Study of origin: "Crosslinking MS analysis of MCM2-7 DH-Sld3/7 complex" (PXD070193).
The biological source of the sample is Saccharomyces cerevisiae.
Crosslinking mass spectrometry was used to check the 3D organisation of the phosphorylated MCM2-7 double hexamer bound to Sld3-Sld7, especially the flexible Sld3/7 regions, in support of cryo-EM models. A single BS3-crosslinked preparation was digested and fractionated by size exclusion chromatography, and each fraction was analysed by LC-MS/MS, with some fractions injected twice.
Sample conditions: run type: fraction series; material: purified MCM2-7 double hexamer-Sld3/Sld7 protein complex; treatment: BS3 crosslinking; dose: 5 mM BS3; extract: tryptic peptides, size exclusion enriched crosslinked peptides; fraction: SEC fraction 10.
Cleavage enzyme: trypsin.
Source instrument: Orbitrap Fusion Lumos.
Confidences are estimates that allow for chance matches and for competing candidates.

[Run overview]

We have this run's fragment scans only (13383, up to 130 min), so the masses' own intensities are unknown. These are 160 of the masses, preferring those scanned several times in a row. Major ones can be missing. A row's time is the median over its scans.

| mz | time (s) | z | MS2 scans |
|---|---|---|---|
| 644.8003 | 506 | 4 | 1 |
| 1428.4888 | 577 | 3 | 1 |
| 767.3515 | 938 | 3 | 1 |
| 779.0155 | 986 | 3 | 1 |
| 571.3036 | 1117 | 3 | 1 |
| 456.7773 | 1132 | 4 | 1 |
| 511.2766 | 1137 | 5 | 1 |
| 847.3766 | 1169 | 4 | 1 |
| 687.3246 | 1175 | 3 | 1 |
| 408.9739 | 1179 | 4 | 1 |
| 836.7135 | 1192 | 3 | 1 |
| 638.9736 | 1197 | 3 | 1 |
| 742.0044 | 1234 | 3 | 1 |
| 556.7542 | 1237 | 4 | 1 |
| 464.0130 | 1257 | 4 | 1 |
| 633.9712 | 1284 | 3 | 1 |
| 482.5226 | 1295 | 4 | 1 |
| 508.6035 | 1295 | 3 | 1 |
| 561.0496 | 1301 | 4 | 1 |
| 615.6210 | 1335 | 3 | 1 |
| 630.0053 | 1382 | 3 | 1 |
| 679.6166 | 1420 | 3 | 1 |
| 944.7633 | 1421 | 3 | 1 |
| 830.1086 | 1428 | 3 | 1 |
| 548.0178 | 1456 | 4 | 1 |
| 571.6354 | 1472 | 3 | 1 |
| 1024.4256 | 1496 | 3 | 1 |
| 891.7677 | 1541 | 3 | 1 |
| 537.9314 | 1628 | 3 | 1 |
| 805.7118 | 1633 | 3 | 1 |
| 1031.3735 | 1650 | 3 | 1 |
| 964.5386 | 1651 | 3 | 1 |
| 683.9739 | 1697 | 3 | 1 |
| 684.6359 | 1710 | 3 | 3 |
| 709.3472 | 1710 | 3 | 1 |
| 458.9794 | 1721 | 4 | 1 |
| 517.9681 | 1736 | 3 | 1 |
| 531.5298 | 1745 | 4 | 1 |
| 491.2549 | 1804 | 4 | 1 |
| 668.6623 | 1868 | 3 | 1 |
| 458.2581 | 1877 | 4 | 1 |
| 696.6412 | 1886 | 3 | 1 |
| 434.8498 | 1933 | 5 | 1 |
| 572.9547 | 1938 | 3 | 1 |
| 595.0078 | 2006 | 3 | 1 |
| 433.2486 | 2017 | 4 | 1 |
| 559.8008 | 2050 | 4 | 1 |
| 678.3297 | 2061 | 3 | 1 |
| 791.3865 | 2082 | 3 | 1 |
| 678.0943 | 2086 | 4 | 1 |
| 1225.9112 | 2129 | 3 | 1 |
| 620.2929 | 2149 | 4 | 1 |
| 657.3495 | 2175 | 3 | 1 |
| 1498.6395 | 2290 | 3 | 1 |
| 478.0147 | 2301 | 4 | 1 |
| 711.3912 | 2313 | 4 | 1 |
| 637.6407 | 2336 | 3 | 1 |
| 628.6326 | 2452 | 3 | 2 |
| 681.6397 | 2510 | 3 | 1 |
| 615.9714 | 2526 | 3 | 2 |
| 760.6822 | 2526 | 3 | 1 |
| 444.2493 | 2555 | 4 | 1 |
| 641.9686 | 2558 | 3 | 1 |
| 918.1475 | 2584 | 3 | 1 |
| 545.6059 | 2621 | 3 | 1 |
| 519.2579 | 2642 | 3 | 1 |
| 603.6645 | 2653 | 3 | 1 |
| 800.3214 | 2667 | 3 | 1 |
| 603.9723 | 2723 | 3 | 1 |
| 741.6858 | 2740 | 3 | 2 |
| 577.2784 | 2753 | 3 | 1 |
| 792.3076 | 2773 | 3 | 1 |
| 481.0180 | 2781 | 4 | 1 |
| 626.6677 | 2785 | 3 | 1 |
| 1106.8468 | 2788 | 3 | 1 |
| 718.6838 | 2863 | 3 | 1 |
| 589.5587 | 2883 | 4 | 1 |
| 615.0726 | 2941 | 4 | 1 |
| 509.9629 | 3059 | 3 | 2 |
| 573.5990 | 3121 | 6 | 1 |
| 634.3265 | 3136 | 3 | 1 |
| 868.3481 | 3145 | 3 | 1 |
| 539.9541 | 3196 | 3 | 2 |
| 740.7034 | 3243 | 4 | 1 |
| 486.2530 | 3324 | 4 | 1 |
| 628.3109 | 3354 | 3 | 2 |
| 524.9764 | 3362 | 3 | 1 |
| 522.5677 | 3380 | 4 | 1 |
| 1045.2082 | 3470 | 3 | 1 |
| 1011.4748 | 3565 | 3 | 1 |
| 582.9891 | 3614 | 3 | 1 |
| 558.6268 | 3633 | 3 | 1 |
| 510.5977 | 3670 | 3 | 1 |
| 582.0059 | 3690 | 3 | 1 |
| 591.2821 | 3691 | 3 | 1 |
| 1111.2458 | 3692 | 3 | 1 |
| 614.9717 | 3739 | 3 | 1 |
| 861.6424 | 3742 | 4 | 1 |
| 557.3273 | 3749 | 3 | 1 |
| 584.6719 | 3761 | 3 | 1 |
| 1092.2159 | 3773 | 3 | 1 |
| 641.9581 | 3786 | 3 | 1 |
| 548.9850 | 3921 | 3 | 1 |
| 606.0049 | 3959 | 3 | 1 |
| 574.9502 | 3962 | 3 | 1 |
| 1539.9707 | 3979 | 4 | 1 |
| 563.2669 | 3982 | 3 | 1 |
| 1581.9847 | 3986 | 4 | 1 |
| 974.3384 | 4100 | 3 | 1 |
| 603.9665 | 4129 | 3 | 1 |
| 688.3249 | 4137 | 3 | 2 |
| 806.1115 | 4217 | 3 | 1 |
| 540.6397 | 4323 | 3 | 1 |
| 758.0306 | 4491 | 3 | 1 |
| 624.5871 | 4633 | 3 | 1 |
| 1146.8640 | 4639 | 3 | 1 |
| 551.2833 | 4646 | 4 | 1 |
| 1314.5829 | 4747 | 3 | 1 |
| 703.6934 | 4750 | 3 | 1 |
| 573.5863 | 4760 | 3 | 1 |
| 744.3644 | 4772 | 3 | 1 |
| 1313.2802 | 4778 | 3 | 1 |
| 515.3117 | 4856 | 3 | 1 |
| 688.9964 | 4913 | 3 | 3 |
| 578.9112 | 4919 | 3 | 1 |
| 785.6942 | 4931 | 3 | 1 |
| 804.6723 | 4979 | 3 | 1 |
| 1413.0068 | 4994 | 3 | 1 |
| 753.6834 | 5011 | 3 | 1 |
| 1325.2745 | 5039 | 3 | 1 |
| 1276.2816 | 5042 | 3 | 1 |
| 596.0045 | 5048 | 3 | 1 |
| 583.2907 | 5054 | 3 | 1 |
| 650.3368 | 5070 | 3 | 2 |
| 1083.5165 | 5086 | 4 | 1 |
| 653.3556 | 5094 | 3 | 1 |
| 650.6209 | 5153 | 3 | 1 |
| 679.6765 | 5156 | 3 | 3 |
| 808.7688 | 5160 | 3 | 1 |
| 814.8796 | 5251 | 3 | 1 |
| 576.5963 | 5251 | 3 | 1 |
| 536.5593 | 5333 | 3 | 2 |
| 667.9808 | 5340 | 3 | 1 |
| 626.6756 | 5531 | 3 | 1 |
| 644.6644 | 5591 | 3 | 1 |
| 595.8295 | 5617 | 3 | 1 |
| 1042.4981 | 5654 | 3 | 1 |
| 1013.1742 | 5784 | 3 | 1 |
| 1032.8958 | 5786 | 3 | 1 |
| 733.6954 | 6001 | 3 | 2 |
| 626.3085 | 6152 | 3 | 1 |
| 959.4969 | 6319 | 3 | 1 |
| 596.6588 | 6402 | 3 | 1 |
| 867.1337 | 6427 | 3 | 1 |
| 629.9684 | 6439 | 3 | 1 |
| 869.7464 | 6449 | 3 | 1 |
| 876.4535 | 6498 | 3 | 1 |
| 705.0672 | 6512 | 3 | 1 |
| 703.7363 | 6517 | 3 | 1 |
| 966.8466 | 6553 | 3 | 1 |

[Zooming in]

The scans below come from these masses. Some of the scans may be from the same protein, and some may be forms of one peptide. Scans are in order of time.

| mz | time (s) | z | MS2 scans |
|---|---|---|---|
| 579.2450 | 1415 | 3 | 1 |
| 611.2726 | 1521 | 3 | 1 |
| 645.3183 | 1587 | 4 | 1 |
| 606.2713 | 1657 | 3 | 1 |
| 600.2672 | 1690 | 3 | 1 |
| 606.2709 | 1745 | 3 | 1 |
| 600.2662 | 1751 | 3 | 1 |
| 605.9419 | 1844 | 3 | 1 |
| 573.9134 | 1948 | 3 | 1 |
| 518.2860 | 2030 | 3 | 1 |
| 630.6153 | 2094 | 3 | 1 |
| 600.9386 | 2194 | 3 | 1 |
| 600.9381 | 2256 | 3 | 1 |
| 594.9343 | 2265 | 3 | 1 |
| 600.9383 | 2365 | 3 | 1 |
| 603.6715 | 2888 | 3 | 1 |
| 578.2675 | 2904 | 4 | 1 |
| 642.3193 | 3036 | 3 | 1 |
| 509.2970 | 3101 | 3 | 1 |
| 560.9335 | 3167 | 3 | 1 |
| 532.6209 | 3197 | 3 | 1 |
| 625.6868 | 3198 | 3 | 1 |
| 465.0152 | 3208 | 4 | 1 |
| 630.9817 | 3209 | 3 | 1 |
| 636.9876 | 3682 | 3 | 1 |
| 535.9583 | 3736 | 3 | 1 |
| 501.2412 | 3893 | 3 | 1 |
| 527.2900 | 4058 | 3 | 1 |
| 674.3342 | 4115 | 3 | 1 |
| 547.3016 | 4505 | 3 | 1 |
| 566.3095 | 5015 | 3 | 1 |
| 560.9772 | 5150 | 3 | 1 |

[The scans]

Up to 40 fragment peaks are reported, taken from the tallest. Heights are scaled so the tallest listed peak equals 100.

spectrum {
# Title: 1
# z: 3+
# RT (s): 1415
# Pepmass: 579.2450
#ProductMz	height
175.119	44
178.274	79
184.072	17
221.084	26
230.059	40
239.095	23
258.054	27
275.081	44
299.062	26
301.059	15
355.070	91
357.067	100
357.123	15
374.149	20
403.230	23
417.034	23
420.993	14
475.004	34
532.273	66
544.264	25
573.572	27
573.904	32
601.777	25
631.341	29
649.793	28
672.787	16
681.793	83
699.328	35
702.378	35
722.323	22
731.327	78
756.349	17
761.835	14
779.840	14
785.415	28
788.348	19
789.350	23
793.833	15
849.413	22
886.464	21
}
Proposed sequence: C[+57.0215]NVC[+57.0215]DHTM[+15.9949]AVEIDR (confident)
Protein: DNA replication licensing factor MCM4 (MCM4, P30665)
Peak labels:
  175.12 y1 +R
  403.23 y3 +ID
  532.27 y4 +E
  631.34 y5 +V
  702.38 y6 +A
  849.41 y7 +M[+15.9949]
  544.26 y9(2+) +HT
  601.78 y10(2+) +D
  681.79 y11(2+) +C[+57.0215]
  731.33 y12(2+) +V
  788.35 y13(2+) +N
  275.08 b2 +C[+57.0215]N
  374.15 b3 +V
  785.42 y7-CH4SO
  886.46 y8-CH4SO
  649.79 y11-CH4SO(2+)
  672.79 y11-H2O(2+)
  699.33 y12-CH4SO(2+)
  722.32 y12-H2O(2+)
  756.35 y13-CH4SO(2+)
  779.84 y13-NH3(2+)
  258.05 b2-NH3
  357.12 b3-NH3
  573.57 p-NH3(3+)
  573.90 p-NH3(3+)+i

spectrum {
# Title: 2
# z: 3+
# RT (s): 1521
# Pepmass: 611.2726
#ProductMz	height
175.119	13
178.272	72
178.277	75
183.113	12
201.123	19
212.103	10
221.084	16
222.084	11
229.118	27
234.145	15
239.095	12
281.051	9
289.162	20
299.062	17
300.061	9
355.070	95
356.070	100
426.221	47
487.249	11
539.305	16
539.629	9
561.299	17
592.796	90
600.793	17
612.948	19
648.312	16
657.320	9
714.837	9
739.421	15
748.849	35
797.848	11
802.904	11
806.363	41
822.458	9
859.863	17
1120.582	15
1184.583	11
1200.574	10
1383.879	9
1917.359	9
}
Proposed sequence: IDC[+57.0215]NEP[+15.9949]NSM[+15.9949]SLIHNR (possible)
Protein: DNA replication licensing factor MCM4 (MCM4, P30665), if the peptide is right
Peak labels:
  175.12 y1 +R
  289.16 y2 +N
  426.22 y3 +H
  539.31 y4 +I
  739.42 y6 +SL
  487.25 y8(2+) +SM[+15.9949]
  1200.57 y10 +P[+15.9949]N
  600.79 y10(2+)
  859.86 y14(2+)
  229.12 b2 +ID
  822.46 y7-CH4SO
  201.12 a2

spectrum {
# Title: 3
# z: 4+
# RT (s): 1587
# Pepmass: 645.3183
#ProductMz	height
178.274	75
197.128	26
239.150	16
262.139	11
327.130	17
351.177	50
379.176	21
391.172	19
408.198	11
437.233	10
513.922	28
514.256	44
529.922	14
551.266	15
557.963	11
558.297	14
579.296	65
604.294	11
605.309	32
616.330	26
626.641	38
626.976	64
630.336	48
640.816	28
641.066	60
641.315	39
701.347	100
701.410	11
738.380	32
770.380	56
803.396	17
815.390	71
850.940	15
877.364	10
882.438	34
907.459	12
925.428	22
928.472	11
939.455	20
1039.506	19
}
Proposed sequence: VRPYNVGSC[+57.0215]KGM[+15.9949]RELNPNDIDK (probable)
Protein: DNA replication licensing factor MCM4 (MCM4, P30665)
Peak labels:
  262.14 y2 +DK
  604.29 y5 +NDI
  701.35 y6 +P
  351.18 y6(2+)
  815.39 y7 +N
  408.20 y7(2+)
  928.47 y8 +L
  925.43 y16(2+)
  630.34 b5
  437.23 b8(2+) +VGS
  882.44 b15(2+)
  939.46 b16(2+) +N
  626.64 b16(3+)
  1039.51 y9-H2O
  239.15 b2-NH3
  640.82 p-H2O(4+)
  641.07 p-NH3(4+)
  327.13 internal PND
  626.98 b16(3+)+i
  641.32 p-NH3(4+)+i

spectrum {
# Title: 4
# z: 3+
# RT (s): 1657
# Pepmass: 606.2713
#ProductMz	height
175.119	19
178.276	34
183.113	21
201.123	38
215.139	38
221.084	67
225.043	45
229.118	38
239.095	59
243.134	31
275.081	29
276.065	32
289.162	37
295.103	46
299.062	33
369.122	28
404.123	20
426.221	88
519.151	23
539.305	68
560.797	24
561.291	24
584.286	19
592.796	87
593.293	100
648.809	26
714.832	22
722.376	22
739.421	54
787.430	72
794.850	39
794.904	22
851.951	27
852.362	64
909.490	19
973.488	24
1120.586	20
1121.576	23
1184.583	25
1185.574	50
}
Proposed sequence: IDC[+57.0215]N[+0.9840]EPNSM[+15.9949]SLIHNR (likely) or IDC[+57.0215]NEPN[+0.9840]SM[+15.9949]SLIHNR (unlikely)
The peaks do not settle the modification site.
Protein: DNA replication licensing factor MCM4 (MCM4, P30665)
Peak labels for the leading candidate:
  175.12 y1 +R
  289.16 y2 +N
  426.22 y3 +H
  539.31 y4 +I
  739.42 y6 +SL
  973.49 y8 +SM[+15.9949]
  1184.58 y10 +PN
  592.80 y10(2+)
  714.83 y12(2+) +N[+0.9840]E
  794.85 y13(2+) +C[+57.0215]
  852.36 y14(2+) +D
  229.12 b2 +ID
  909.49 y8-CH4SO
  1120.59 y10-CH4SO
  560.80 y10-CH4SO(2+)
  584.29 y10-NH3(2+)
  648.81 y11-NH3(2+)
  201.12 a2
  276.07 internal DC[+57.0215]
  593.29 y10(2+)+i

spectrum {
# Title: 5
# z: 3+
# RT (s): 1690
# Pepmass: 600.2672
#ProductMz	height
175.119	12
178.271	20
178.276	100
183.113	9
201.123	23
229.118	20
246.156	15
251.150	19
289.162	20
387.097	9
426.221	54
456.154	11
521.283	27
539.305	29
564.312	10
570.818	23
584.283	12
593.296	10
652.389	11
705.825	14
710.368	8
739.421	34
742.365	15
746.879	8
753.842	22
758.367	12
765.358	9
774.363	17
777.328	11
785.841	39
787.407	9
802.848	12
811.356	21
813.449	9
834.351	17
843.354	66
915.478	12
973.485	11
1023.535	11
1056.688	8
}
Proposed sequence: IDC[+57.0215]NEPN[-17.0265]SM[+15.9949]SLIHNR (likely)
Protein: DNA replication licensing factor MCM4 (MCM4, P30665), if the peptide is right
Peak labels:
  175.12 y1 +R
  289.16 y2 +N
  426.22 y3 +H
  539.31 y4 +I
  652.39 y5 +L
  739.42 y6 +S
  973.49 y8 +SM[+15.9949]
  584.28 y10(2+) +PN[-17.0265]
  705.83 y12(2+) +NE
  785.84 y13(2+) +C[+57.0215]
  843.35 y14(2+) +D
  229.12 b2 +ID
  753.84 y13-CH4SO(2+)
  777.33 y13-NH3(2+)
  811.36 y14-CH4SO(2+)
  834.35 y14-H2O(2+)
  201.12 a2
  251.15 internal IH

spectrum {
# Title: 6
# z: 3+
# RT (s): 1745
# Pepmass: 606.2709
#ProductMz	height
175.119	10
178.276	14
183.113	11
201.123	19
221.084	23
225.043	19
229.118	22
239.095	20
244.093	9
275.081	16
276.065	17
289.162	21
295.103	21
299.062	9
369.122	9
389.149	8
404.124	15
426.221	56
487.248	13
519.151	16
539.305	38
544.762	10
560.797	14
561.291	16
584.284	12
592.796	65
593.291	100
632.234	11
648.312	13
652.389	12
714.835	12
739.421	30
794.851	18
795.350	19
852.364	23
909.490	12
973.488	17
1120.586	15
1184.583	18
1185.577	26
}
Proposed sequence: IDC[+57.0215]NEPN[+0.9840]SM[+15.9949]SLIHNR (confident)
Protein: DNA replication licensing factor MCM4 (MCM4, P30665)
Peak labels:
  175.12 y1 +R
  289.16 y2 +N
  426.22 y3 +H
  539.31 y4 +I
  652.39 y5 +L
  739.42 y6 +S
  973.49 y8 +SM[+15.9949]
  487.25 y8(2+)
  544.76 y9(2+) +N[+0.9840]
  1185.58 y10 +P
  593.29 y10(2+)
  714.84 y12(2+) +NE
  794.85 y13(2+) +C[+57.0215]
  852.36 y14(2+) +D
  229.12 b2 +ID
  389.15 b3 +C[+57.0215]
  632.23 b5 +NE
  909.49 y8-CH4SO
  561.29 y10-CH4SO(2+)
  584.28 y10-H2O(2+)
  201.12 a2
  244.09 internal NE
  275.08 internal C[+57.0215]N
  276.07 internal DC[+57.0215]
  404.12 internal C[+57.0215]NE
  519.15 internal DC[+57.0215]NE
  795.35 y13(2+)+i

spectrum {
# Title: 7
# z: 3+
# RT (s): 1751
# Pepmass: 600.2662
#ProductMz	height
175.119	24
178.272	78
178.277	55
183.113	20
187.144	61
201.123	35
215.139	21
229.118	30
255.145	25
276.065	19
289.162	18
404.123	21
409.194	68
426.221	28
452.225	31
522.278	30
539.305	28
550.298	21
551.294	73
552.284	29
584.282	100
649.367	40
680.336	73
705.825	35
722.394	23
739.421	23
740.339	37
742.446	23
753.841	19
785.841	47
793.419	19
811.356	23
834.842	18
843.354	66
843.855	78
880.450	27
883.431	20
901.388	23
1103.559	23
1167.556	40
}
Proposed sequence: no reliable match

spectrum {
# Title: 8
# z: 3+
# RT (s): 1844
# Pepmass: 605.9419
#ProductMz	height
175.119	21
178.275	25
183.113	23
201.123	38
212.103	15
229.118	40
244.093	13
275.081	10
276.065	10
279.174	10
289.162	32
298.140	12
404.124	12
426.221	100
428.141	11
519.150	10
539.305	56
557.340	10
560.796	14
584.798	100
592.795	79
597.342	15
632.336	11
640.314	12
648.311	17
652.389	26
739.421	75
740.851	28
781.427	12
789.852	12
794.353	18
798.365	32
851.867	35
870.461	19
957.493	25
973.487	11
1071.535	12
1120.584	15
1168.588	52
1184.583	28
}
Compared with scan 6, this peptide measures about 0.99 Da lighter. Shared peaks include that scan's b2, y1, y2, y3, y4, y5, y6 and y8. Moved by the same mass, divided by the ion's charge: scan 6's y10 to 1184.58, y10(2+) to 592.80, y13(2+) to 794.35, y14(2+) to 851.87.
Proposed sequence: IDC[+57.0215]NEPNSM[+15.9949]SLIHNR (possible) or IDC[+57.0215]NEP[+15.9949]NSMSLIHNR (possible)
The peaks do not settle the modification site.
Protein: DNA replication licensing factor MCM4 (MCM4, P30665)
Peak labels for the leading candidate:
  175.12 y1 +R
  289.16 y2 +N
  426.22 y3 +H
  539.31 y4 +I
  652.39 y5 +L
  739.42 y6 +S
  973.49 y8 +SM[+15.9949]
  1184.58 y10 +PN
  592.80 y10(2+)
  794.35 y13(2+) +C[+57.0215]NE
  851.87 y14(2+) +D
  229.12 b2 +ID
  1120.58 y10-CH4SO
  560.80 y10-CH4SO(2+)
  648.31 y11-H2O(2+)
  201.12 a2
  212.10 internal PN
  244.09 internal NE
  275.08 internal C[+57.0215]N
  276.07 internal DC[+57.0215]
  404.12 internal C[+57.0215]NE
  519.15 internal DC[+57.0215]NE

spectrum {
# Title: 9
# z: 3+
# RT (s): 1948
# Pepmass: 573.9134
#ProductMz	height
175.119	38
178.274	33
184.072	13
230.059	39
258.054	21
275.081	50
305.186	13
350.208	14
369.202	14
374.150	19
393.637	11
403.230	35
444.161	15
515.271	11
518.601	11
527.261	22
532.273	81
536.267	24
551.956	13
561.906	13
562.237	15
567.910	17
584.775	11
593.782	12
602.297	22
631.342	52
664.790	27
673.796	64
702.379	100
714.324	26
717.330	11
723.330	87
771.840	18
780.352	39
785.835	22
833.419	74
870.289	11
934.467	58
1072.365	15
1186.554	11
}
Against scan 1, this peptide measures about 15.99 Da lighter. The peaks in common include that scan's b2, b3, y1, y3, y4, y5 and y6. Moved by the same mass, divided by the ion's charge: that scan's y7 to 833.42, y9(2+) to 536.27, y10(2+) to 593.78, y11(2+) to 673.80, y12(2+) to 723.33.
Proposed sequence: C[+57.0215]NVC[+57.0215]DHTMAVEIDR (confident)
Protein: DNA replication licensing factor MCM4 (MCM4, P30665)
Peak labels:
  175.12 y1 +R
  403.23 y3 +ID
  532.27 y4 +E
  631.34 y5 +V
  702.38 y6 +A
  833.42 y7 +M
  934.47 y8 +T
  536.27 y9(2+) +H
  1186.55 y10 +D
  593.78 y10(2+)
  673.80 y11(2+) +C[+57.0215]
  723.33 y12(2+) +V
  780.35 y13(2+) +N
  275.08 b2 +C[+57.0215]N
  374.15 b3 +V
  393.64 b6(2+) +C[+57.0215]DH
  444.16 b7(2+) +T
  527.26 y9-H2O(2+)
  584.78 y10-H2O(2+)
  664.79 y11-H2O(2+)
  714.32 y12-H2O(2+)
  771.84 y13-NH3(2+)
  258.05 b2-NH3
  870.29 b7-NH3
  1072.37 b9-NH3
  567.91 p-H2O(3+)

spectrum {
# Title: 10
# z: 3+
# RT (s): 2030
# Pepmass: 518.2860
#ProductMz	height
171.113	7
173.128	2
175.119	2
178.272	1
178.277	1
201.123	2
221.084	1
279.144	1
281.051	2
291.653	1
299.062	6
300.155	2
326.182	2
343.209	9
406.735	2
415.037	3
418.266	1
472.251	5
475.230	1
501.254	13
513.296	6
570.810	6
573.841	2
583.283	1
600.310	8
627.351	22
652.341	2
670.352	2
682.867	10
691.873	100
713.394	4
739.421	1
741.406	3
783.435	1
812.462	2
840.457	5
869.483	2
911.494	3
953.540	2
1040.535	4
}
Proposed sequence: AVEIDRGVIQEPAR (confident)
Protein: DNA replication licensing factor MCM4 (MCM4, P30665)
Peak labels:
  175.12 y1 +R
  343.21 y3 +PA
  472.25 y4 +E
  600.31 y5 +Q
  713.39 y6 +I
  812.46 y7 +V
  406.74 y7(2+)
  869.48 y8 +G
  513.30 y9(2+) +R
  570.81 y10(2+) +D
  627.35 y11(2+) +I
  691.87 y12(2+) +E
  741.41 y13(2+) +V
  171.11 b2 +AV
  300.16 b3 +E
  840.46 b8
  953.54 b9 +I
  326.18 y3-NH3
  583.28 y5-NH3
  291.65 y5-H2O(2+)
  682.87 y12-H2O(2+)

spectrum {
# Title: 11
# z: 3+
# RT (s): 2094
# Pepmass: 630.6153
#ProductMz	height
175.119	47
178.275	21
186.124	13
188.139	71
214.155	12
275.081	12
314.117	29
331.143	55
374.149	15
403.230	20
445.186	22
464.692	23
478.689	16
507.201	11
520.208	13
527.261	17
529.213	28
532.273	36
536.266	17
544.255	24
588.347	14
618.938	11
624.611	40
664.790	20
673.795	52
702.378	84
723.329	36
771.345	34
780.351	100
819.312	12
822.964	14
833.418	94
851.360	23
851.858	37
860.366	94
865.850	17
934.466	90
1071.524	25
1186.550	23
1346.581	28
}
Against scan 9, this peptide measures about 170.11 Da heavier. The peaks in common include that scan's y6, y7, y8, y9(2+), y10, y11(2+), y12(2+) and y13(2+). Moved by the same mass, divided by the ion's charge: scan 9's b2 to 445.19 (b3 here), b3 to 544.26 (b4 here), b6(2+) to 478.69 (b7(2+) here), b7(2+) to 529.21 (b8(2+) here).
Proposed sequence: K[+42.0106]C[+57.0215]NVC[+57.0215]DHTMAVEIDR (possible) or [+42.0106]-KC[+57.0215]NVC[+57.0215]DHTMAVEIDR (possible)
The peaks do not settle the modification site.
Protein: DNA replication licensing factor MCM4 (MCM4, P30665)
Peak labels for the leading candidate:
  175.12 y1 +R
  403.23 y3 +ID
  532.27 y4 +E
  702.38 y6 +AV
  833.42 y7 +M
  934.47 y8 +T
  1071.52 y9 +H
  536.27 y9(2+)
  1186.55 y10 +D
  1346.58 y11 +C[+57.0215]
  673.80 y11(2+)
  723.33 y12(2+) +V
  780.35 y13(2+) +N
  860.37 y14(2+) +C[+57.0215]
  331.14 b2 +K[+42.0106]C[+57.0215]
  445.19 b3 +N
  544.26 b4 +V
  819.31 b6 +C[+57.0215]D
  478.69 b7(2+) +H
  529.21 b8(2+) +T
  527.26 y9-H2O(2+)
  664.79 y11-H2O(2+)
  771.35 y13-H2O(2+)
  851.36 y14-H2O(2+)
  851.86 y14-NH3(2+)
  314.12 b2-NH3
  520.21 b8-H2O(2+)
  624.61 p-H2O(3+)
  275.08 internal C[+57.0215]N
  374.15 internal C[+57.0215]NV

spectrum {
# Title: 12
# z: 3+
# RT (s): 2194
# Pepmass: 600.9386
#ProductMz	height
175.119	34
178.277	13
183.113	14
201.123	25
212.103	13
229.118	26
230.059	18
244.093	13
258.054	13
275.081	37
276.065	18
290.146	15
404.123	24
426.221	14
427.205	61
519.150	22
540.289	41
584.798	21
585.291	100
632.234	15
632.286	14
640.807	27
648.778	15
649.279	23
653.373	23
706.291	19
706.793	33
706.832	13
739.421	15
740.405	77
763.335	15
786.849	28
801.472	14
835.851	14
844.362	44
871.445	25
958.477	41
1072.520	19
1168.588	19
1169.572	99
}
Against scan 6, this peptide measures about 16.00 Da lighter. Shared peaks include scan 6's b2, b5 and y1. Moved by the same mass, divided by the ion's charge: that scan's y10 to 1169.57, y10(2+) to 585.29, y12(2+) to 706.83, y13(2+) to 786.85, y14(2+) to 844.36.
Proposed sequence: IDC[+57.0215]NEPNSMSLIHN[+0.9840]R (confident)
Protein: DNA replication licensing factor MCM4 (MCM4, P30665)
Peak labels:
  175.12 y1 +R
  290.15 y2 +N[+0.9840]
  427.21 y3 +H
  540.29 y4 +I
  653.37 y5 +L
  740.41 y6 +S
  871.45 y7 +M
  958.48 y8 +S
  1072.52 y9 +N
  1169.57 y10 +P
  585.29 y10(2+)
  706.83 y12(2+) +NE
  786.85 y13(2+) +C[+57.0215]
  844.36 y14(2+) +D
  229.12 b2 +ID
  632.23 b5 +C[+57.0215]NE
  640.81 y11-H2O(2+)
  835.85 y14-NH3(2+)
  201.12 a2
  212.10 internal PN
  244.09 internal NE
  275.08 internal C[+57.0215]N
  276.07 internal DC[+57.0215]
  404.12 internal C[+57.0215]NE
  519.15 internal DC[+57.0215]NE

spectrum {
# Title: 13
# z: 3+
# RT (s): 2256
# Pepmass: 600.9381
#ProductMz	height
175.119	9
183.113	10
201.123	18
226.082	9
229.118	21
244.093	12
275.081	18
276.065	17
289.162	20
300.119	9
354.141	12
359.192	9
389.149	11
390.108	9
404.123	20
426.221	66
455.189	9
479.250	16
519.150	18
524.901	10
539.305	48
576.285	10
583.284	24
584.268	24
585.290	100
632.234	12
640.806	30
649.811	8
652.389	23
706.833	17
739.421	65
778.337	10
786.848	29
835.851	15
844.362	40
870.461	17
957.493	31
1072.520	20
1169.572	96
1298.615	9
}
Same precursor as scan 12. A modification may sit on another residue here, which would move the fragments between the two sites. Recurring here: scan 12's b5, y1, y9, y10, y10(2+), y12(2+), y13(2+) and y14(2+).
Proposed sequence: IDC[+57.0215]NEPN[+0.9840]SMSLIHNR (confident)
Protein: DNA replication licensing factor MCM4 (MCM4, P30665)
Peak labels:
  175.12 y1 +R
  289.16 y2 +N
  426.22 y3 +H
  539.31 y4 +I
  652.39 y5 +L
  739.42 y6 +S
  870.46 y7 +M
  957.49 y8 +S
  479.25 y8(2+)
  1072.52 y9 +N[+0.9840]
  1169.57 y10 +P
  585.29 y10(2+)
  1298.62 y11 +E
  649.81 y11(2+)
  706.83 y12(2+) +N
  786.85 y13(2+) +C[+57.0215]
  524.90 y13(3+)
  844.36 y14(2+) +D
  229.12 b2 +ID
  389.15 b3 +C[+57.0215]
  632.23 b5 +NE
  576.29 y10-H2O(2+)
  640.81 y11-H2O(2+)
  778.34 y13-NH3(2+)
  835.85 y14-NH3(2+)
  201.12 a2
  226.08 internal NE-H2O
  244.09 internal NE
  275.08 internal C[+57.0215]N
  276.07 internal DC[+57.0215]
  300.12 internal PN[+0.9840]S
  390.11 internal DC[+57.0215]N
  404.12 internal C[+57.0215]NE
  519.15 internal DC[+57.0215]NE

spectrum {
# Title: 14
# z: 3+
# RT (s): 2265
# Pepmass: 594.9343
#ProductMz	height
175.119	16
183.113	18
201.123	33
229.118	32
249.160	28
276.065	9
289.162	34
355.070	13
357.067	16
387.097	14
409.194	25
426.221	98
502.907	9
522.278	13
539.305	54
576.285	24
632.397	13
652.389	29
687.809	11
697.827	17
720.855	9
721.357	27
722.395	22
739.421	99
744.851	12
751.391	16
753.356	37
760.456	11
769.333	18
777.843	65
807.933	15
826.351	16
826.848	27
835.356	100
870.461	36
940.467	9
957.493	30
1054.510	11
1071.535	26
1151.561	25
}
Relative to scan 13, this peptide measures about 18.01 Da lighter. The peaks in common include that scan's y1, y2, y3, y4, y5, y6, y7 and y8. Moved by the same mass, divided by the ion's charge: scan 13's y9 to 1054.51, y10 to 1151.56, y10(2+) to 576.29, y12(2+) to 697.83, y13(2+) to 777.84.
Proposed sequence: IDC[+57.0215]NEPN[-17.0265]SMSLIHNR (likely)
Protein: DNA replication licensing factor MCM4 (MCM4, P30665), if the peptide is right
Peak labels:
  175.12 y1 +R
  289.16 y2 +N
  426.22 y3 +H
  539.31 y4 +I
  652.39 y5 +L
  739.42 y6 +S
  870.46 y7 +M
  957.49 y8 +S
  1054.51 y9 +N[-17.0265]
  1151.56 y10 +P
  576.29 y10(2+)
  697.83 y12(2+) +NE
  777.84 y13(2+) +C[+57.0215]
  835.36 y14(2+) +D
  229.12 b2 +ID
  409.19 y3-NH3
  522.28 y4-NH3
  722.40 y6-NH3
  940.47 y8-NH3
  769.33 y13-NH3(2+)
  826.35 y14-H2O(2+)
  826.85 y14-NH3(2+)
  201.12 a2
  276.07 internal DC[+57.0215]

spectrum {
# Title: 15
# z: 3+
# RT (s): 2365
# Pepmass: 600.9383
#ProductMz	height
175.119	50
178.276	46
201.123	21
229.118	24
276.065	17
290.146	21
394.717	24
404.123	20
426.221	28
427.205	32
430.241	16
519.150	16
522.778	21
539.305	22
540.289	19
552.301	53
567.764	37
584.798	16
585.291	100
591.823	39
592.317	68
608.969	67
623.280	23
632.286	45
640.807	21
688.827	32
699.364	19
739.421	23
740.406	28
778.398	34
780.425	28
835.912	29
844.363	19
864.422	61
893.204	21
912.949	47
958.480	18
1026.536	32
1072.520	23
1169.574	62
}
The same precursor as scan 13, but 2 min later. A modification may sit on another residue here, which would move the fragments between the two sites. Shared peaks include that scan's b2, y1, y9, y10, y10(2+) and y14(2+).
Proposed sequence: IDC[+57.0215]NEPNSMSLIHN[+0.9840]R (confident)
Protein: DNA replication licensing factor MCM4 (MCM4, P30665)
Peak labels:
  175.12 y1 +R
  290.15 y2 +N[+0.9840]
  427.21 y3 +H
  540.29 y4 +I
  740.41 y6 +SL
  958.48 y8 +SM
  1072.52 y9 +N
  1169.57 y10 +P
  585.29 y10(2+)
  844.36 y14(2+)
  229.12 b2 +ID
  640.81 y11-H2O(2+)
  201.12 a2
  404.12 internal C[+57.0215]NE
  519.15 internal DC[+57.0215]NE

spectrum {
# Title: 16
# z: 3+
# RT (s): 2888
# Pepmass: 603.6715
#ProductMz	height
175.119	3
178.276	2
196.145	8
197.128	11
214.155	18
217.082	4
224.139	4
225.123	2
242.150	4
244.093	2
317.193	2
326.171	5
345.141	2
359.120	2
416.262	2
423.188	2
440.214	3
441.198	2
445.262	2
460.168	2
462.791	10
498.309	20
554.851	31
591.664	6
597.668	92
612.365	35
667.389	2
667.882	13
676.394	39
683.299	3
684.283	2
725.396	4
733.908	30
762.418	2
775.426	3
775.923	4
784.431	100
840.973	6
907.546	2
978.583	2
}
Proposed sequence: QITDQDLAKIRE[-18.0106]VAAR (likely)
Protein: DNA replication licensing factor MCM4 (MCM4, P30665), if the peptide is right
Peak labels:
  175.12 y1 +R
  317.19 y3 +AA
  416.26 y4 +V
  462.79 y8(2+)
  498.31 y9(2+) +A
  554.85 y10(2+) +L
  612.37 y11(2+) +D
  676.39 y12(2+) +Q
  733.91 y13(2+) +D
  784.43 y14(2+) +T
  840.97 y15(2+) +I
  242.15 b2 +QI
  907.55 y8-NH3
  978.58 y9-NH3
  667.39 y12-H2O(2+)
  667.88 y12-NH3(2+)
  725.40 y13-NH3(2+)
  775.43 y14-H2O(2+)
  775.92 y14-NH3(2+)
  224.14 b2-H2O
  225.12 b2-NH3
  326.17 b3-NH3
  440.21 b4-H2O
  441.20 b4-NH3
  683.30 b6-H2O
  684.28 b6-NH3
  214.16 a2
  597.67 p-H2O(3+)
  217.08 internal TD
  244.09 internal DQ
  345.14 internal TDQ
  359.12 internal DQD
  460.17 internal TDQD

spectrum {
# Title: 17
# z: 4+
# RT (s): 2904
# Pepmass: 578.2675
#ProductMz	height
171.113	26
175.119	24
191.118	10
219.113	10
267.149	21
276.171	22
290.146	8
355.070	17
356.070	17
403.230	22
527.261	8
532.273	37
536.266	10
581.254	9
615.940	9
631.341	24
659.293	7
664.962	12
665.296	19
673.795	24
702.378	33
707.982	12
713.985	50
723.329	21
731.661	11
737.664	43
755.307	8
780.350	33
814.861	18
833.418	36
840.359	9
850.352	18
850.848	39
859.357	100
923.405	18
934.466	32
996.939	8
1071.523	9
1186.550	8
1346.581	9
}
Compared with scan 1, this peptide measures about 574.33 Da heavier. Recurring here: that scan's y1, y3, y4, y5 and y6.
Proposed sequence: VAFFKC[+57.0215]NVC[+57.0215]D[-18.0106]H[+15.9949]TMAVEIDR (probable)
Protein: DNA replication licensing factor MCM4 (MCM4, P30665)
Peak labels:
  175.12 y1 +R
  290.15 y2 +D
  403.23 y3 +I
  532.27 y4 +E
  631.34 y5 +V
  702.38 y6 +A
  833.42 y7 +M
  934.47 y8 +T
  859.36 y14(2+)
  923.41 y15(2+) +K
  615.94 y15(3+)
  996.94 y16(2+) +F
  664.96 y16(3+)
  713.99 y17(3+) +F
  737.66 y18(3+) +A
  171.11 b2 +VA
  840.36 b14(2+)
  850.35 y14-H2O(2+)
  850.85 y14-NH3(2+)
  191.12 internal AF-CO
  219.11 internal AF
  276.17 internal FK
  665.30 y16(3+)+i

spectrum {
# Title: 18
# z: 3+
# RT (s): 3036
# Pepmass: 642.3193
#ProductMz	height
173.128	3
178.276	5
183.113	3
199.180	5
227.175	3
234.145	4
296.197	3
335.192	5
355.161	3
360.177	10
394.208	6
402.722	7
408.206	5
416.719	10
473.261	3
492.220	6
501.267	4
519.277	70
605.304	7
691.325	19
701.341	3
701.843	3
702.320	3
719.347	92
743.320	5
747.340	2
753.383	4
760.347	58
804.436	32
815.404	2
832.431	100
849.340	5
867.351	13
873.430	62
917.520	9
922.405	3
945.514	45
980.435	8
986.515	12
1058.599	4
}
Proposed sequence: no reliable match

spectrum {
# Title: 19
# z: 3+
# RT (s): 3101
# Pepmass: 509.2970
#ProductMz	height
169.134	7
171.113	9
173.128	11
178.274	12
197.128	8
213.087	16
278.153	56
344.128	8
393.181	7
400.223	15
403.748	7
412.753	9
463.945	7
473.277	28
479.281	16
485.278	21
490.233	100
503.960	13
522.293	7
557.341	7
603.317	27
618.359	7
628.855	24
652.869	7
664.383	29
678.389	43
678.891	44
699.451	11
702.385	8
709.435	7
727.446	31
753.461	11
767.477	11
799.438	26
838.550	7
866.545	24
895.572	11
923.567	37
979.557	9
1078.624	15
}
Proposed sequence: GLVLRSTPVIPDMK (confident)
Protein: DNA replication licensing factor MCM4 (MCM4, P30665)
Peak labels:
  278.15 y2 +MK
  393.18 y3 +D
  490.23 y4 +P
  603.32 y5 +I
  702.39 y6 +V
  799.44 y7 +P
  400.22 y7(2+)
  628.86 y11(2+)
  678.39 y12(2+) +V
  171.11 b2 +GL
  727.45 b7
  412.75 b8(2+) +P
  923.57 b9 +V
  709.44 b7-H2O
  403.75 b8-H2O(2+)
  699.45 a7
  895.57 a9
  169.13 internal PV-CO
  197.13 internal PV
  213.09 internal PD
  344.13 internal PDM
  522.29 internal PVIPD
  678.89 y12(2+)+i

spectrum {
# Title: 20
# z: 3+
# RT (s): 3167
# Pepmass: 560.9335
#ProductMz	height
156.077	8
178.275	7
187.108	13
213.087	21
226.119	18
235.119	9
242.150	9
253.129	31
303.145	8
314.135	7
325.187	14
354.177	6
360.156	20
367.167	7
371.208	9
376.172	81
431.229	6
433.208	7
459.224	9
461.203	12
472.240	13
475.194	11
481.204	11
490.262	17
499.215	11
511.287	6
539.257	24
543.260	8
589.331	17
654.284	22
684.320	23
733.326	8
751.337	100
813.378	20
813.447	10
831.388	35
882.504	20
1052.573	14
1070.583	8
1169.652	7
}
Proposed sequence: LQETPDFVPDGQTPH (confident)
Protein: DNA replication licensing factor MCM4 (MCM4, P30665)
Peak labels:
  156.08 y1 +H
  253.13 y2 +P
  354.18 y3 +T
  539.26 y5 +GQ
  654.28 y6 +D
  751.34 y7 +P
  376.17 y7(2+)
  242.15 b2 +LQ
  472.24 b4 +ET
  684.32 b6 +PD
  831.39 b7 +F
  235.12 y2-H2O
  733.33 y7-H2O
  367.17 y7-H2O(2+)
  813.38 b7-H2O
  213.09 internal PD
  314.14 internal TPD
  360.16 internal PDF
  459.22 internal PDFV
  461.20 internal TPDF
  499.22 internal PDGQT

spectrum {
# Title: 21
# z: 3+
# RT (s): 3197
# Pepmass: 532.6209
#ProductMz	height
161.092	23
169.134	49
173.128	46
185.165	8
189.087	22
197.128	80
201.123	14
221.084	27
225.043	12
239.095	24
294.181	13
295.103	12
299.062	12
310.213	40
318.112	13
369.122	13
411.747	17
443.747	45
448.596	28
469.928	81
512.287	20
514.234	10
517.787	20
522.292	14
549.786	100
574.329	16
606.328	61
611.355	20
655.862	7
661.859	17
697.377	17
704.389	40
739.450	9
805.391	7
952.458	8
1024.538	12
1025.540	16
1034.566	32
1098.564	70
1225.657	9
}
Proposed sequence: STPVIPDM[+15.9949]KVAFFK (confident)
Protein: DNA replication licensing factor MCM4 (MCM4, P30665)
Peak labels:
  294.18 y2 +FK
  512.29 y4 +AF
  611.36 y5 +V
  739.45 y6 +K
  443.75 y7(2+) +M[+15.9949]
  1098.56 y9 +PD
  549.79 y9(2+)
  606.33 y10(2+) +I
  655.86 y11(2+) +V
  704.39 y12(2+) +P
  469.93 y12(3+)
  189.09 b2 +ST
  411.75 y7-CH4SO(2+)
  1034.57 y9-CH4SO
  517.79 y9-CH4SO(2+)
  574.33 y10-CH4SO(2+)
  161.09 a2
  310.21 internal PVI
  522.29 internal PVIPD

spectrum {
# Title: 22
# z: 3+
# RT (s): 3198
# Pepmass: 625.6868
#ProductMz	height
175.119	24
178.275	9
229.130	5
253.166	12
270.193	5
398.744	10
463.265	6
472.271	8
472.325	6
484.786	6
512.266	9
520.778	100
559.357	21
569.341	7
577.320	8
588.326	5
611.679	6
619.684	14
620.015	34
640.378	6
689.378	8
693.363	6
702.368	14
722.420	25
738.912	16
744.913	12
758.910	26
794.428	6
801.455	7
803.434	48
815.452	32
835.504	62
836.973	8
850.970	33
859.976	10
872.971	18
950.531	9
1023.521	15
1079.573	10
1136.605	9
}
Proposed sequence: IREVAAREDLYSLLAR (confident)
Protein: DNA replication licensing factor MCM4 (MCM4, P30665)
Peak labels:
  175.12 y1 +R
  472.33 y4 +LLA
  559.36 y5 +S
  722.42 y6 +Y
  835.50 y7 +L
  950.53 y8 +D
  1079.57 y9 +E
  689.38 y12(2+) +AAR
  738.91 y13(2+) +V
  803.43 y14(2+) +E
  270.19 b2 +IR
  569.34 b5 +EVA
  640.38 b6 +A
  398.74 b7(2+) +R
  463.27 b8(2+) +E
  520.78 b9(2+) +D
  577.32 b10(2+) +L
  702.37 b12(2+) +YS
  758.91 b13(2+) +L
  815.45 b14(2+) +L
  850.97 b15(2+) +A
  229.13 y2-NH3
  794.43 y14-H2O(2+)
  872.97 y15-NH3(2+)
  253.17 b2-NH3
  1023.52 b9-NH3
  512.27 b9-NH3(2+)
  1136.61 b10-NH3
  693.36 b12-H2O(2+)
  619.68 p-H2O(3+)
  620.02 p-NH3(3+)

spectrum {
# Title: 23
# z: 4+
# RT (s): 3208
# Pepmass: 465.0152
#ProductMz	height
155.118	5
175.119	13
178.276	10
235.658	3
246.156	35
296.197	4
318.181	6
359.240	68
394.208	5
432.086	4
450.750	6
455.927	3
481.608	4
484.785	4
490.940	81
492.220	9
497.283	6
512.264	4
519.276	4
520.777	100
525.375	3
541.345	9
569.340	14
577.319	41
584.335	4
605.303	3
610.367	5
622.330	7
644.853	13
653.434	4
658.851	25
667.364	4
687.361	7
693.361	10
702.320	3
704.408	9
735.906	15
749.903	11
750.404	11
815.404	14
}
Against scan 22, the neutral mass is about 18.01 Da lighter. Recurring here: that scan's b5, b9(2+), b10(2+) and y1. Moved by the same mass, divided by the ion's charge: that scan's b12(2+) to 693.36, b13(2+) to 749.90, y5 to 541.35, y6 to 704.41.
Proposed sequence: IREVAAREDLYS[-18.0106]LLAR (probable)
Protein: DNA replication licensing factor MCM4 (MCM4, P30665)
Peak labels:
  175.12 y1 +R
  246.16 y2 +A
  359.24 y3 +L
  541.35 y5 +S[-18.0106]L
  704.41 y6 +Y
  644.85 y11(2+)
  569.34 b5
  520.78 b9(2+)
  577.32 b10(2+) +L
  658.85 b11(2+) +Y
  693.36 b12(2+) +S[-18.0106]
  749.90 b13(2+) +L
  512.26 b9-NH3(2+)
  296.20 internal S[-18.0106]LL
  750.40 b13(2+)+i

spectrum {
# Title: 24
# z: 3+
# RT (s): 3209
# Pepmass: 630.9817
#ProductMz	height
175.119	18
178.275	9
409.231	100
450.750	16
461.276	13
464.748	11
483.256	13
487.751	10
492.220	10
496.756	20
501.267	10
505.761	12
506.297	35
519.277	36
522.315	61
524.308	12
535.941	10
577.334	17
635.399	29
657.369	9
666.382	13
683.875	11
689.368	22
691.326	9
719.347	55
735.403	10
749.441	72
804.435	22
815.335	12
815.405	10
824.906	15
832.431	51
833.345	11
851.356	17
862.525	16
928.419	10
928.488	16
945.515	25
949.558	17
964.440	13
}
Proposed sequence: no reliable match

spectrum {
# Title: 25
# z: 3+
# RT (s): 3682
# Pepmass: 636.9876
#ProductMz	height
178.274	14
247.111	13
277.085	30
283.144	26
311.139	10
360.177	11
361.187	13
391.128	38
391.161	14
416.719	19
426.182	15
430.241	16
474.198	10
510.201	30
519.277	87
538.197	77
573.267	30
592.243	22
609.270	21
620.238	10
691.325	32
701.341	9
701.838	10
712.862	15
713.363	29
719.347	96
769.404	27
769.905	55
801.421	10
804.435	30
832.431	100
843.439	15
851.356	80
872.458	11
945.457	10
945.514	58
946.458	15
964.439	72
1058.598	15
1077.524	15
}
Proposed sequence: YRGDINILLC[+57.0215]GDPSTSK (probable)
Protein: DNA replication licensing factor MCM4 (MCM4, P30665)
Peak labels:
  519.28 y5
  691.33 y7 +GD
  851.36 y8 +C[+57.0215]
  426.18 y8(2+)
  964.44 y9 +L
  1077.52 y10 +L
  719.35 b6
  360.18 b6(2+)
  832.43 b7 +I
  416.72 b7(2+)
  945.51 b8 +L
  1058.60 b9 +L
  701.34 b6-H2O
  804.44 a7

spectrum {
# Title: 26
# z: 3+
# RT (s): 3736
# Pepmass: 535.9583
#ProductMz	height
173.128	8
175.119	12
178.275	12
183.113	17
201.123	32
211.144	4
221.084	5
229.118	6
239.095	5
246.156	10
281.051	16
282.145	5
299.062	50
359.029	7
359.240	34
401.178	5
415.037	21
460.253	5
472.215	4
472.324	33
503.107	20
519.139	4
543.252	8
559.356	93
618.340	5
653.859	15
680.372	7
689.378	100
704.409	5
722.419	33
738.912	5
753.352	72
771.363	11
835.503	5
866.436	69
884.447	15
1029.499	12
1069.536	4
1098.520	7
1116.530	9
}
Against scan 22, the neutral mass is about 269.19 Da lighter. The peaks in common include scan 22's y1, y4, y5, y6, y7, y12(2+) and y13(2+).
Proposed sequence: EVAAREDLYSLLAR (confident)
Protein: DNA replication licensing factor MCM4 (MCM4, P30665)
Peak labels:
  175.12 y1 +R
  246.16 y2 +A
  359.24 y3 +L
  472.32 y4 +L
  559.36 y5 +S
  722.42 y6 +Y
  835.50 y7 +L
  618.34 y10(2+) +RED
  653.86 y11(2+) +A
  689.38 y12(2+) +A
  738.91 y13(2+) +V
  229.12 b2 +EV
  771.36 b7
  884.45 b8 +L
  704.41 y6-H2O
  680.37 y12-H2O(2+)
  282.15 b3-H2O
  753.35 b7-H2O
  866.44 b8-H2O
  1029.50 b9-H2O
  1116.53 b10-H2O
  201.12 a2
  401.18 internal RED
  472.22 internal ARED

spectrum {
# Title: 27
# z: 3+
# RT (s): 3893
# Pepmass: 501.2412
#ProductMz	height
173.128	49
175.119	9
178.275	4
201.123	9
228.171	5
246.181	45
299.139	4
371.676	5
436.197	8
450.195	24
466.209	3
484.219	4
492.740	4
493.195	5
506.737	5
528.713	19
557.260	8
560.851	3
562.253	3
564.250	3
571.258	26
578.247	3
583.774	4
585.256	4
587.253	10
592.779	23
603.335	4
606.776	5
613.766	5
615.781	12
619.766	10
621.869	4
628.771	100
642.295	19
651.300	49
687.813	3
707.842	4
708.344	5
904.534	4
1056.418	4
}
Proposed sequence: SIAPSIYELEDVK plus a calcium ion in place of two protons (+37.947 Da), site not determined (possible)
Protein: DNA replication licensing factor MCM4 (MCM4, P30665), if the peptide is right
Peak labels:
  246.18 y2 +VK
  603.34 y5 +LED
  615.78 y10(2+)
  651.30 y11(2+) +A
  707.84 y12(2+) +I
  201.12 b2 +SI
  228.17 y2-H2O
  606.78 y10-H2O(2+)
  642.30 y11-H2O(2+)
  173.13 a2
  708.34 y12(2+)+i

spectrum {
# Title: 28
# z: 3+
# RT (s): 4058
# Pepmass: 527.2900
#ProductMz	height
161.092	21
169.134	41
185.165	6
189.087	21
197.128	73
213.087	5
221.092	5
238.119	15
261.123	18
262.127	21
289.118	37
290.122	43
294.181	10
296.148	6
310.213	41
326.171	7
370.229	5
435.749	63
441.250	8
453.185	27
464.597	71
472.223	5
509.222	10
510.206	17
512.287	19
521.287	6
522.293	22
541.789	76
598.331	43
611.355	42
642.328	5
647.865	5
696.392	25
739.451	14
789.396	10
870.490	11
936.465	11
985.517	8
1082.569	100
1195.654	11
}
Relative to scan 21, this peptide measures about 15.99 Da lighter. The peaks in common include that scan's b2, y2, y4, y5 and y6. Shifted by that mass, divided by the ion's charge: that scan's y7(2+) to 435.75, y9 to 1082.57, y9(2+) to 541.79, y10(2+) to 598.33, y11(2+) to 647.87.
Proposed sequence: STPVIPDMKVAFFK (confident)
Protein: DNA replication licensing factor MCM4 (MCM4, P30665)
Peak labels:
  294.18 y2 +FK
  441.25 y3 +F
  512.29 y4 +A
  611.36 y5 +V
  739.45 y6 +K
  370.23 y6(2+)
  870.49 y7 +M
  435.75 y7(2+)
  985.52 y8 +D
  1082.57 y9 +P
  541.79 y9(2+)
  1195.65 y10 +I
  598.33 y10(2+)
  647.87 y11(2+) +V
  696.39 y12(2+) +P
  464.60 y12(3+)
  189.09 b2 +ST
  161.09 a2
  521.29 p-H2O(3+)
  169.13 internal PV-CO
  197.13 internal PV
  213.09 internal PD
  310.21 internal PVI
  326.17 internal IPD
  472.22 internal PDMK
  522.29 internal PVIPD
  642.33 internal PDMKVA

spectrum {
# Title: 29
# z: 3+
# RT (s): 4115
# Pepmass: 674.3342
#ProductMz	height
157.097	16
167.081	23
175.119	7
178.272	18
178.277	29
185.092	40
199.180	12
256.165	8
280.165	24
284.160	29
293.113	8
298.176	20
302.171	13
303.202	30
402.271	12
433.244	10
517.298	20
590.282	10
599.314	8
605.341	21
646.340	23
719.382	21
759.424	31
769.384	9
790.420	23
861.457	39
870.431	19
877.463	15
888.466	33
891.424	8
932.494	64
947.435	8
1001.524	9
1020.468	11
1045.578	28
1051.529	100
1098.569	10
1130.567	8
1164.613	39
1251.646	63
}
Proposed sequence: RLDVDTSTIEQELMQN[+0.9840]K (unlikely) or RLDVDTSTIEQ[+0.9840]ELMQNK (unlikely) or RLDVDTSTIEQELMQ[+0.9840]NK (unlikely)
The peaks do not settle the modification site.
Protein: DNA replication licensing factor MCM4 (MCM4, P30665), if the peptide is right
Peak labels for the leading candidate:
  891.42 y7
  1020.47 y8 +E
  599.31 b5
  1001.52 b9
  1130.57 b10 +E
  769.38 b7-H2O
  870.43 b8-H2O

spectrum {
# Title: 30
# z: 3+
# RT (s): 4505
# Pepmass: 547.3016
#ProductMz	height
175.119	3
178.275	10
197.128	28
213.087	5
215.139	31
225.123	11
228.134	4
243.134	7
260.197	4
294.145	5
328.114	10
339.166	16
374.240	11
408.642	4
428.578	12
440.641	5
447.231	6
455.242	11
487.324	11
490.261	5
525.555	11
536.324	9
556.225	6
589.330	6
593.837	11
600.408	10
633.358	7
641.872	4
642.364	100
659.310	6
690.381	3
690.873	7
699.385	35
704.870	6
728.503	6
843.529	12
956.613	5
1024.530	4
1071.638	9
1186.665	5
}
Proposed sequence: ELNPN[+0.9840]DIDKLINLK (confident)
Protein: DNA replication licensing factor MCM4 (MCM4, P30665)
Peak labels:
  260.20 y2 +LK
  374.24 y3 +N
  487.32 y4 +I
  600.41 y5 +L
  728.50 y6 +K
  843.53 y7 +D
  956.61 y8 +I
  1071.64 y9 +D
  536.32 y9(2+)
  1186.67 y10 +N[+0.9840]
  593.84 y10(2+)
  642.36 y11(2+) +P
  428.58 y11(3+)
  699.39 y12(2+) +N
  243.13 b2 +EL
  633.36 y11-H2O(2+)
  690.38 y12-H2O(2+)
  690.87 y12-NH3(2+)
  225.12 b2-H2O
  339.17 b3-H2O
  215.14 a2
  213.09 internal PN[+0.9840]
  228.13 internal LN
  328.11 internal PN[+0.9840]D
  556.23 internal PN[+0.9840]DID

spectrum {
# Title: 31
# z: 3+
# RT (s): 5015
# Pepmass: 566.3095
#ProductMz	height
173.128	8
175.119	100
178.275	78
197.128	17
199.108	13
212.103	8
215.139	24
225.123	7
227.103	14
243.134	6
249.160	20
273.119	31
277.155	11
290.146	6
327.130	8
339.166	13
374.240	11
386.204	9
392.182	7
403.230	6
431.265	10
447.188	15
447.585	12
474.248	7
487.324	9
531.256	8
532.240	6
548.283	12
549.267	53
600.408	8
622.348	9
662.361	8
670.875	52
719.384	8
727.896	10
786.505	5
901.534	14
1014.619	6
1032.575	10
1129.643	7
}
Against scan 30, this peptide measures about 57.02 Da heavier. Recurring here: scan 30's b2, y3, y4 and y5. Moved by the same mass, divided by the ion's charge: scan 30's y10(2+) to 622.35, y11(2+) to 670.88, y11(3+) to 447.59, y12(2+) to 727.90.
Proposed sequence: ELNPNDIDK[+58.0055]LINLK (likely)
Protein: DNA replication licensing factor MCM4 (MCM4, P30665), if the peptide is right
Peak labels:
  374.24 y3 +NLK
  487.32 y4 +I
  600.41 y5 +L
  786.51 y6 +K[+58.0055]
  901.53 y7 +D
  1014.62 y8 +I
  1129.64 y9 +D
  622.35 y10(2+) +N
  670.88 y11(2+) +P
  447.59 y11(3+)
  727.90 y12(2+) +N
  243.13 b2 +EL
  662.36 y11-NH3(2+)
  719.38 y12-NH3(2+)
  225.12 b2-H2O
  339.17 b3-H2O
  215.14 a2
  327.13 internal PND

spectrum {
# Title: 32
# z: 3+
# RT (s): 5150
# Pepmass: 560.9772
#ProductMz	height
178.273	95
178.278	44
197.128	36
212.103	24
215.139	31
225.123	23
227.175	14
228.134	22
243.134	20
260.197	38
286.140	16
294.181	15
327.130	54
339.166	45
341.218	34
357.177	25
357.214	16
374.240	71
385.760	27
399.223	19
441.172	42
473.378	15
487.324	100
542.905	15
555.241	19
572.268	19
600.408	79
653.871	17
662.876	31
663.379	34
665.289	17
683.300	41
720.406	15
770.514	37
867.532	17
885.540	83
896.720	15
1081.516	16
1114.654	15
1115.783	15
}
Relative to scan 30, this peptide measures about 41.03 Da heavier. The peaks in common include that scan's b2, y2, y3, y4 and y5. Shifted by that mass, divided by the ion's charge: that scan's y11(2+) to 662.88.
Proposed sequence: ELNPNDIDK[+42.0106]LINLK (probable)
Protein: DNA replication licensing factor MCM4 (MCM4, P30665)
Peak labels:
  260.20 y2 +LK
  374.24 y3 +N
  487.32 y4 +I
  600.41 y5 +L
  770.51 y6 +K[+42.0106]
  385.76 y6(2+)
  885.54 y7 +D
  662.88 y11(2+)
  243.13 b2 +EL
  357.18 b3 +N
  683.30 b6 +PND
  1081.52 b9 +IDK[+42.0106]
  357.21 y3-NH3
  867.53 y7-H2O
  653.87 y11-H2O(2+)
  225.12 b2-H2O
  339.17 b3-H2O
  665.29 b6-H2O
  215.14 a2
  212.10 internal NP
  227.18 internal LI
  228.13 internal LN
  286.14 internal DK[+42.0106]
  327.13 internal PND
  341.22 internal LIN
  399.22 internal IDK[+42.0106]
  441.17 internal NPND
  555.24 internal PNDID
  663.38 y11(2+)+i

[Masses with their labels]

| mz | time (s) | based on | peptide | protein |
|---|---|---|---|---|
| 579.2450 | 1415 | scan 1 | C[+57.0215]NVC[+57.0215]DHTM[+15.9949]AVEIDR | MCM4 |
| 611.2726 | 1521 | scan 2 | IDC[+57.0215]NEP[+15.9949]NSM[+15.9949]SLIHNR (only a guess) | MCM4, if the peptide is right |
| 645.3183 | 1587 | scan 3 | VRPYNVGSC[+57.0215]KGM[+15.9949]RELNPNDIDK | MCM4 |
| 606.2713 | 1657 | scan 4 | IDC[+57.0215]N[+0.9840]EPNSM[+15.9949]SLIHNR (site uncertain) | MCM4 |
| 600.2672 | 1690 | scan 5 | IDC[+57.0215]NEPN[-17.0265]SM[+15.9949]SLIHNR (uncertain) | MCM4, if the peptide is right |
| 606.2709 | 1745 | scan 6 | IDC[+57.0215]NEPN[+0.9840]SM[+15.9949]SLIHNR | MCM4 |
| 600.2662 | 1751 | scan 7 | not assigned | - |
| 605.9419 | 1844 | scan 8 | IDC[+57.0215]NEPNSM[+15.9949]SLIHNR (site uncertain) | MCM4 |
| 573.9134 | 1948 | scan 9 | C[+57.0215]NVC[+57.0215]DHTMAVEIDR | MCM4 |
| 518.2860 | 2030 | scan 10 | AVEIDRGVIQEPAR | MCM4 |
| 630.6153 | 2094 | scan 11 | K[+42.0106]C[+57.0215]NVC[+57.0215]DHTMAVEIDR (site uncertain) | MCM4 |
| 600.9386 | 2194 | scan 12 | IDC[+57.0215]NEPNSMSLIHN[+0.9840]R | MCM4 |
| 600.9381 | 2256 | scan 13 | IDC[+57.0215]NEPN[+0.9840]SMSLIHNR | MCM4 |
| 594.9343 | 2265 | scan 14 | IDC[+57.0215]NEPN[-17.0265]SMSLIHNR (uncertain) | MCM4, if the peptide is right |
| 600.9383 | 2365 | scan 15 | IDC[+57.0215]NEPNSMSLIHN[+0.9840]R | MCM4 |
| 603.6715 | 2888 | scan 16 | QITDQDLAKIRE[-18.0106]VAAR (uncertain) | MCM4, if the peptide is right |
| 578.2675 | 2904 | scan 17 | VAFFKC[+57.0215]NVC[+57.0215]D[-18.0106]H[+15.9949]TMAVEIDR | MCM4 |
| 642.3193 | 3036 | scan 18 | not assigned | - |
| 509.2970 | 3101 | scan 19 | GLVLRSTPVIPDMK | MCM4 |
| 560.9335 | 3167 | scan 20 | LQETPDFVPDGQTPH | MCM4 |
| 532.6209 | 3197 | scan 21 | STPVIPDM[+15.9949]KVAFFK | MCM4 |
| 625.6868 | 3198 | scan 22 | IREVAAREDLYSLLAR | MCM4 |
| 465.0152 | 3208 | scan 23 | IREVAAREDLYS[-18.0106]LLAR | MCM4 |
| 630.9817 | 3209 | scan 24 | not assigned | - |
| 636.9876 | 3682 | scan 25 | YRGDINILLC[+57.0215]GDPSTSK | MCM4 |
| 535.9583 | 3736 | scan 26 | EVAAREDLYSLLAR | MCM4 |
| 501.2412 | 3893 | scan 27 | SIAPSIYELEDVK and a calcium ion in place of two protons (+37.947 Da), position not fixed by the fragments (only a guess) | MCM4, if the peptide is right |
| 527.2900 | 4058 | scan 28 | STPVIPDMKVAFFK | MCM4 |
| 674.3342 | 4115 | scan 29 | RLDVDTSTIEQELMQN[+0.9840]K (only a guess) | MCM4, if the peptide is right |
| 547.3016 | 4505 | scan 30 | ELNPN[+0.9840]DIDKLINLK | MCM4 |
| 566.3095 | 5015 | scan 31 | ELNPNDIDK[+58.0055]LINLK (uncertain) | MCM4, if the peptide is right |
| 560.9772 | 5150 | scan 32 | ELNPNDIDK[+42.0106]LINLK | MCM4 |

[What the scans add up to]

- Scans 1, 3, 4, 6, 8, 9, 10, 11, 12, 13, 15, 17, 19, 20, 21, 22, 23, 25, 26, 28, 30 and 32: 13 peptides of DNA replication licensing factor MCM4 (MCM4, P30665). These scans cover residues 303-370, 374-388, 399-413, 509-524 and 558-574 of its 933 residues. Scans 2, 5, 14, 16, 27, 29 and 31 may belong here too.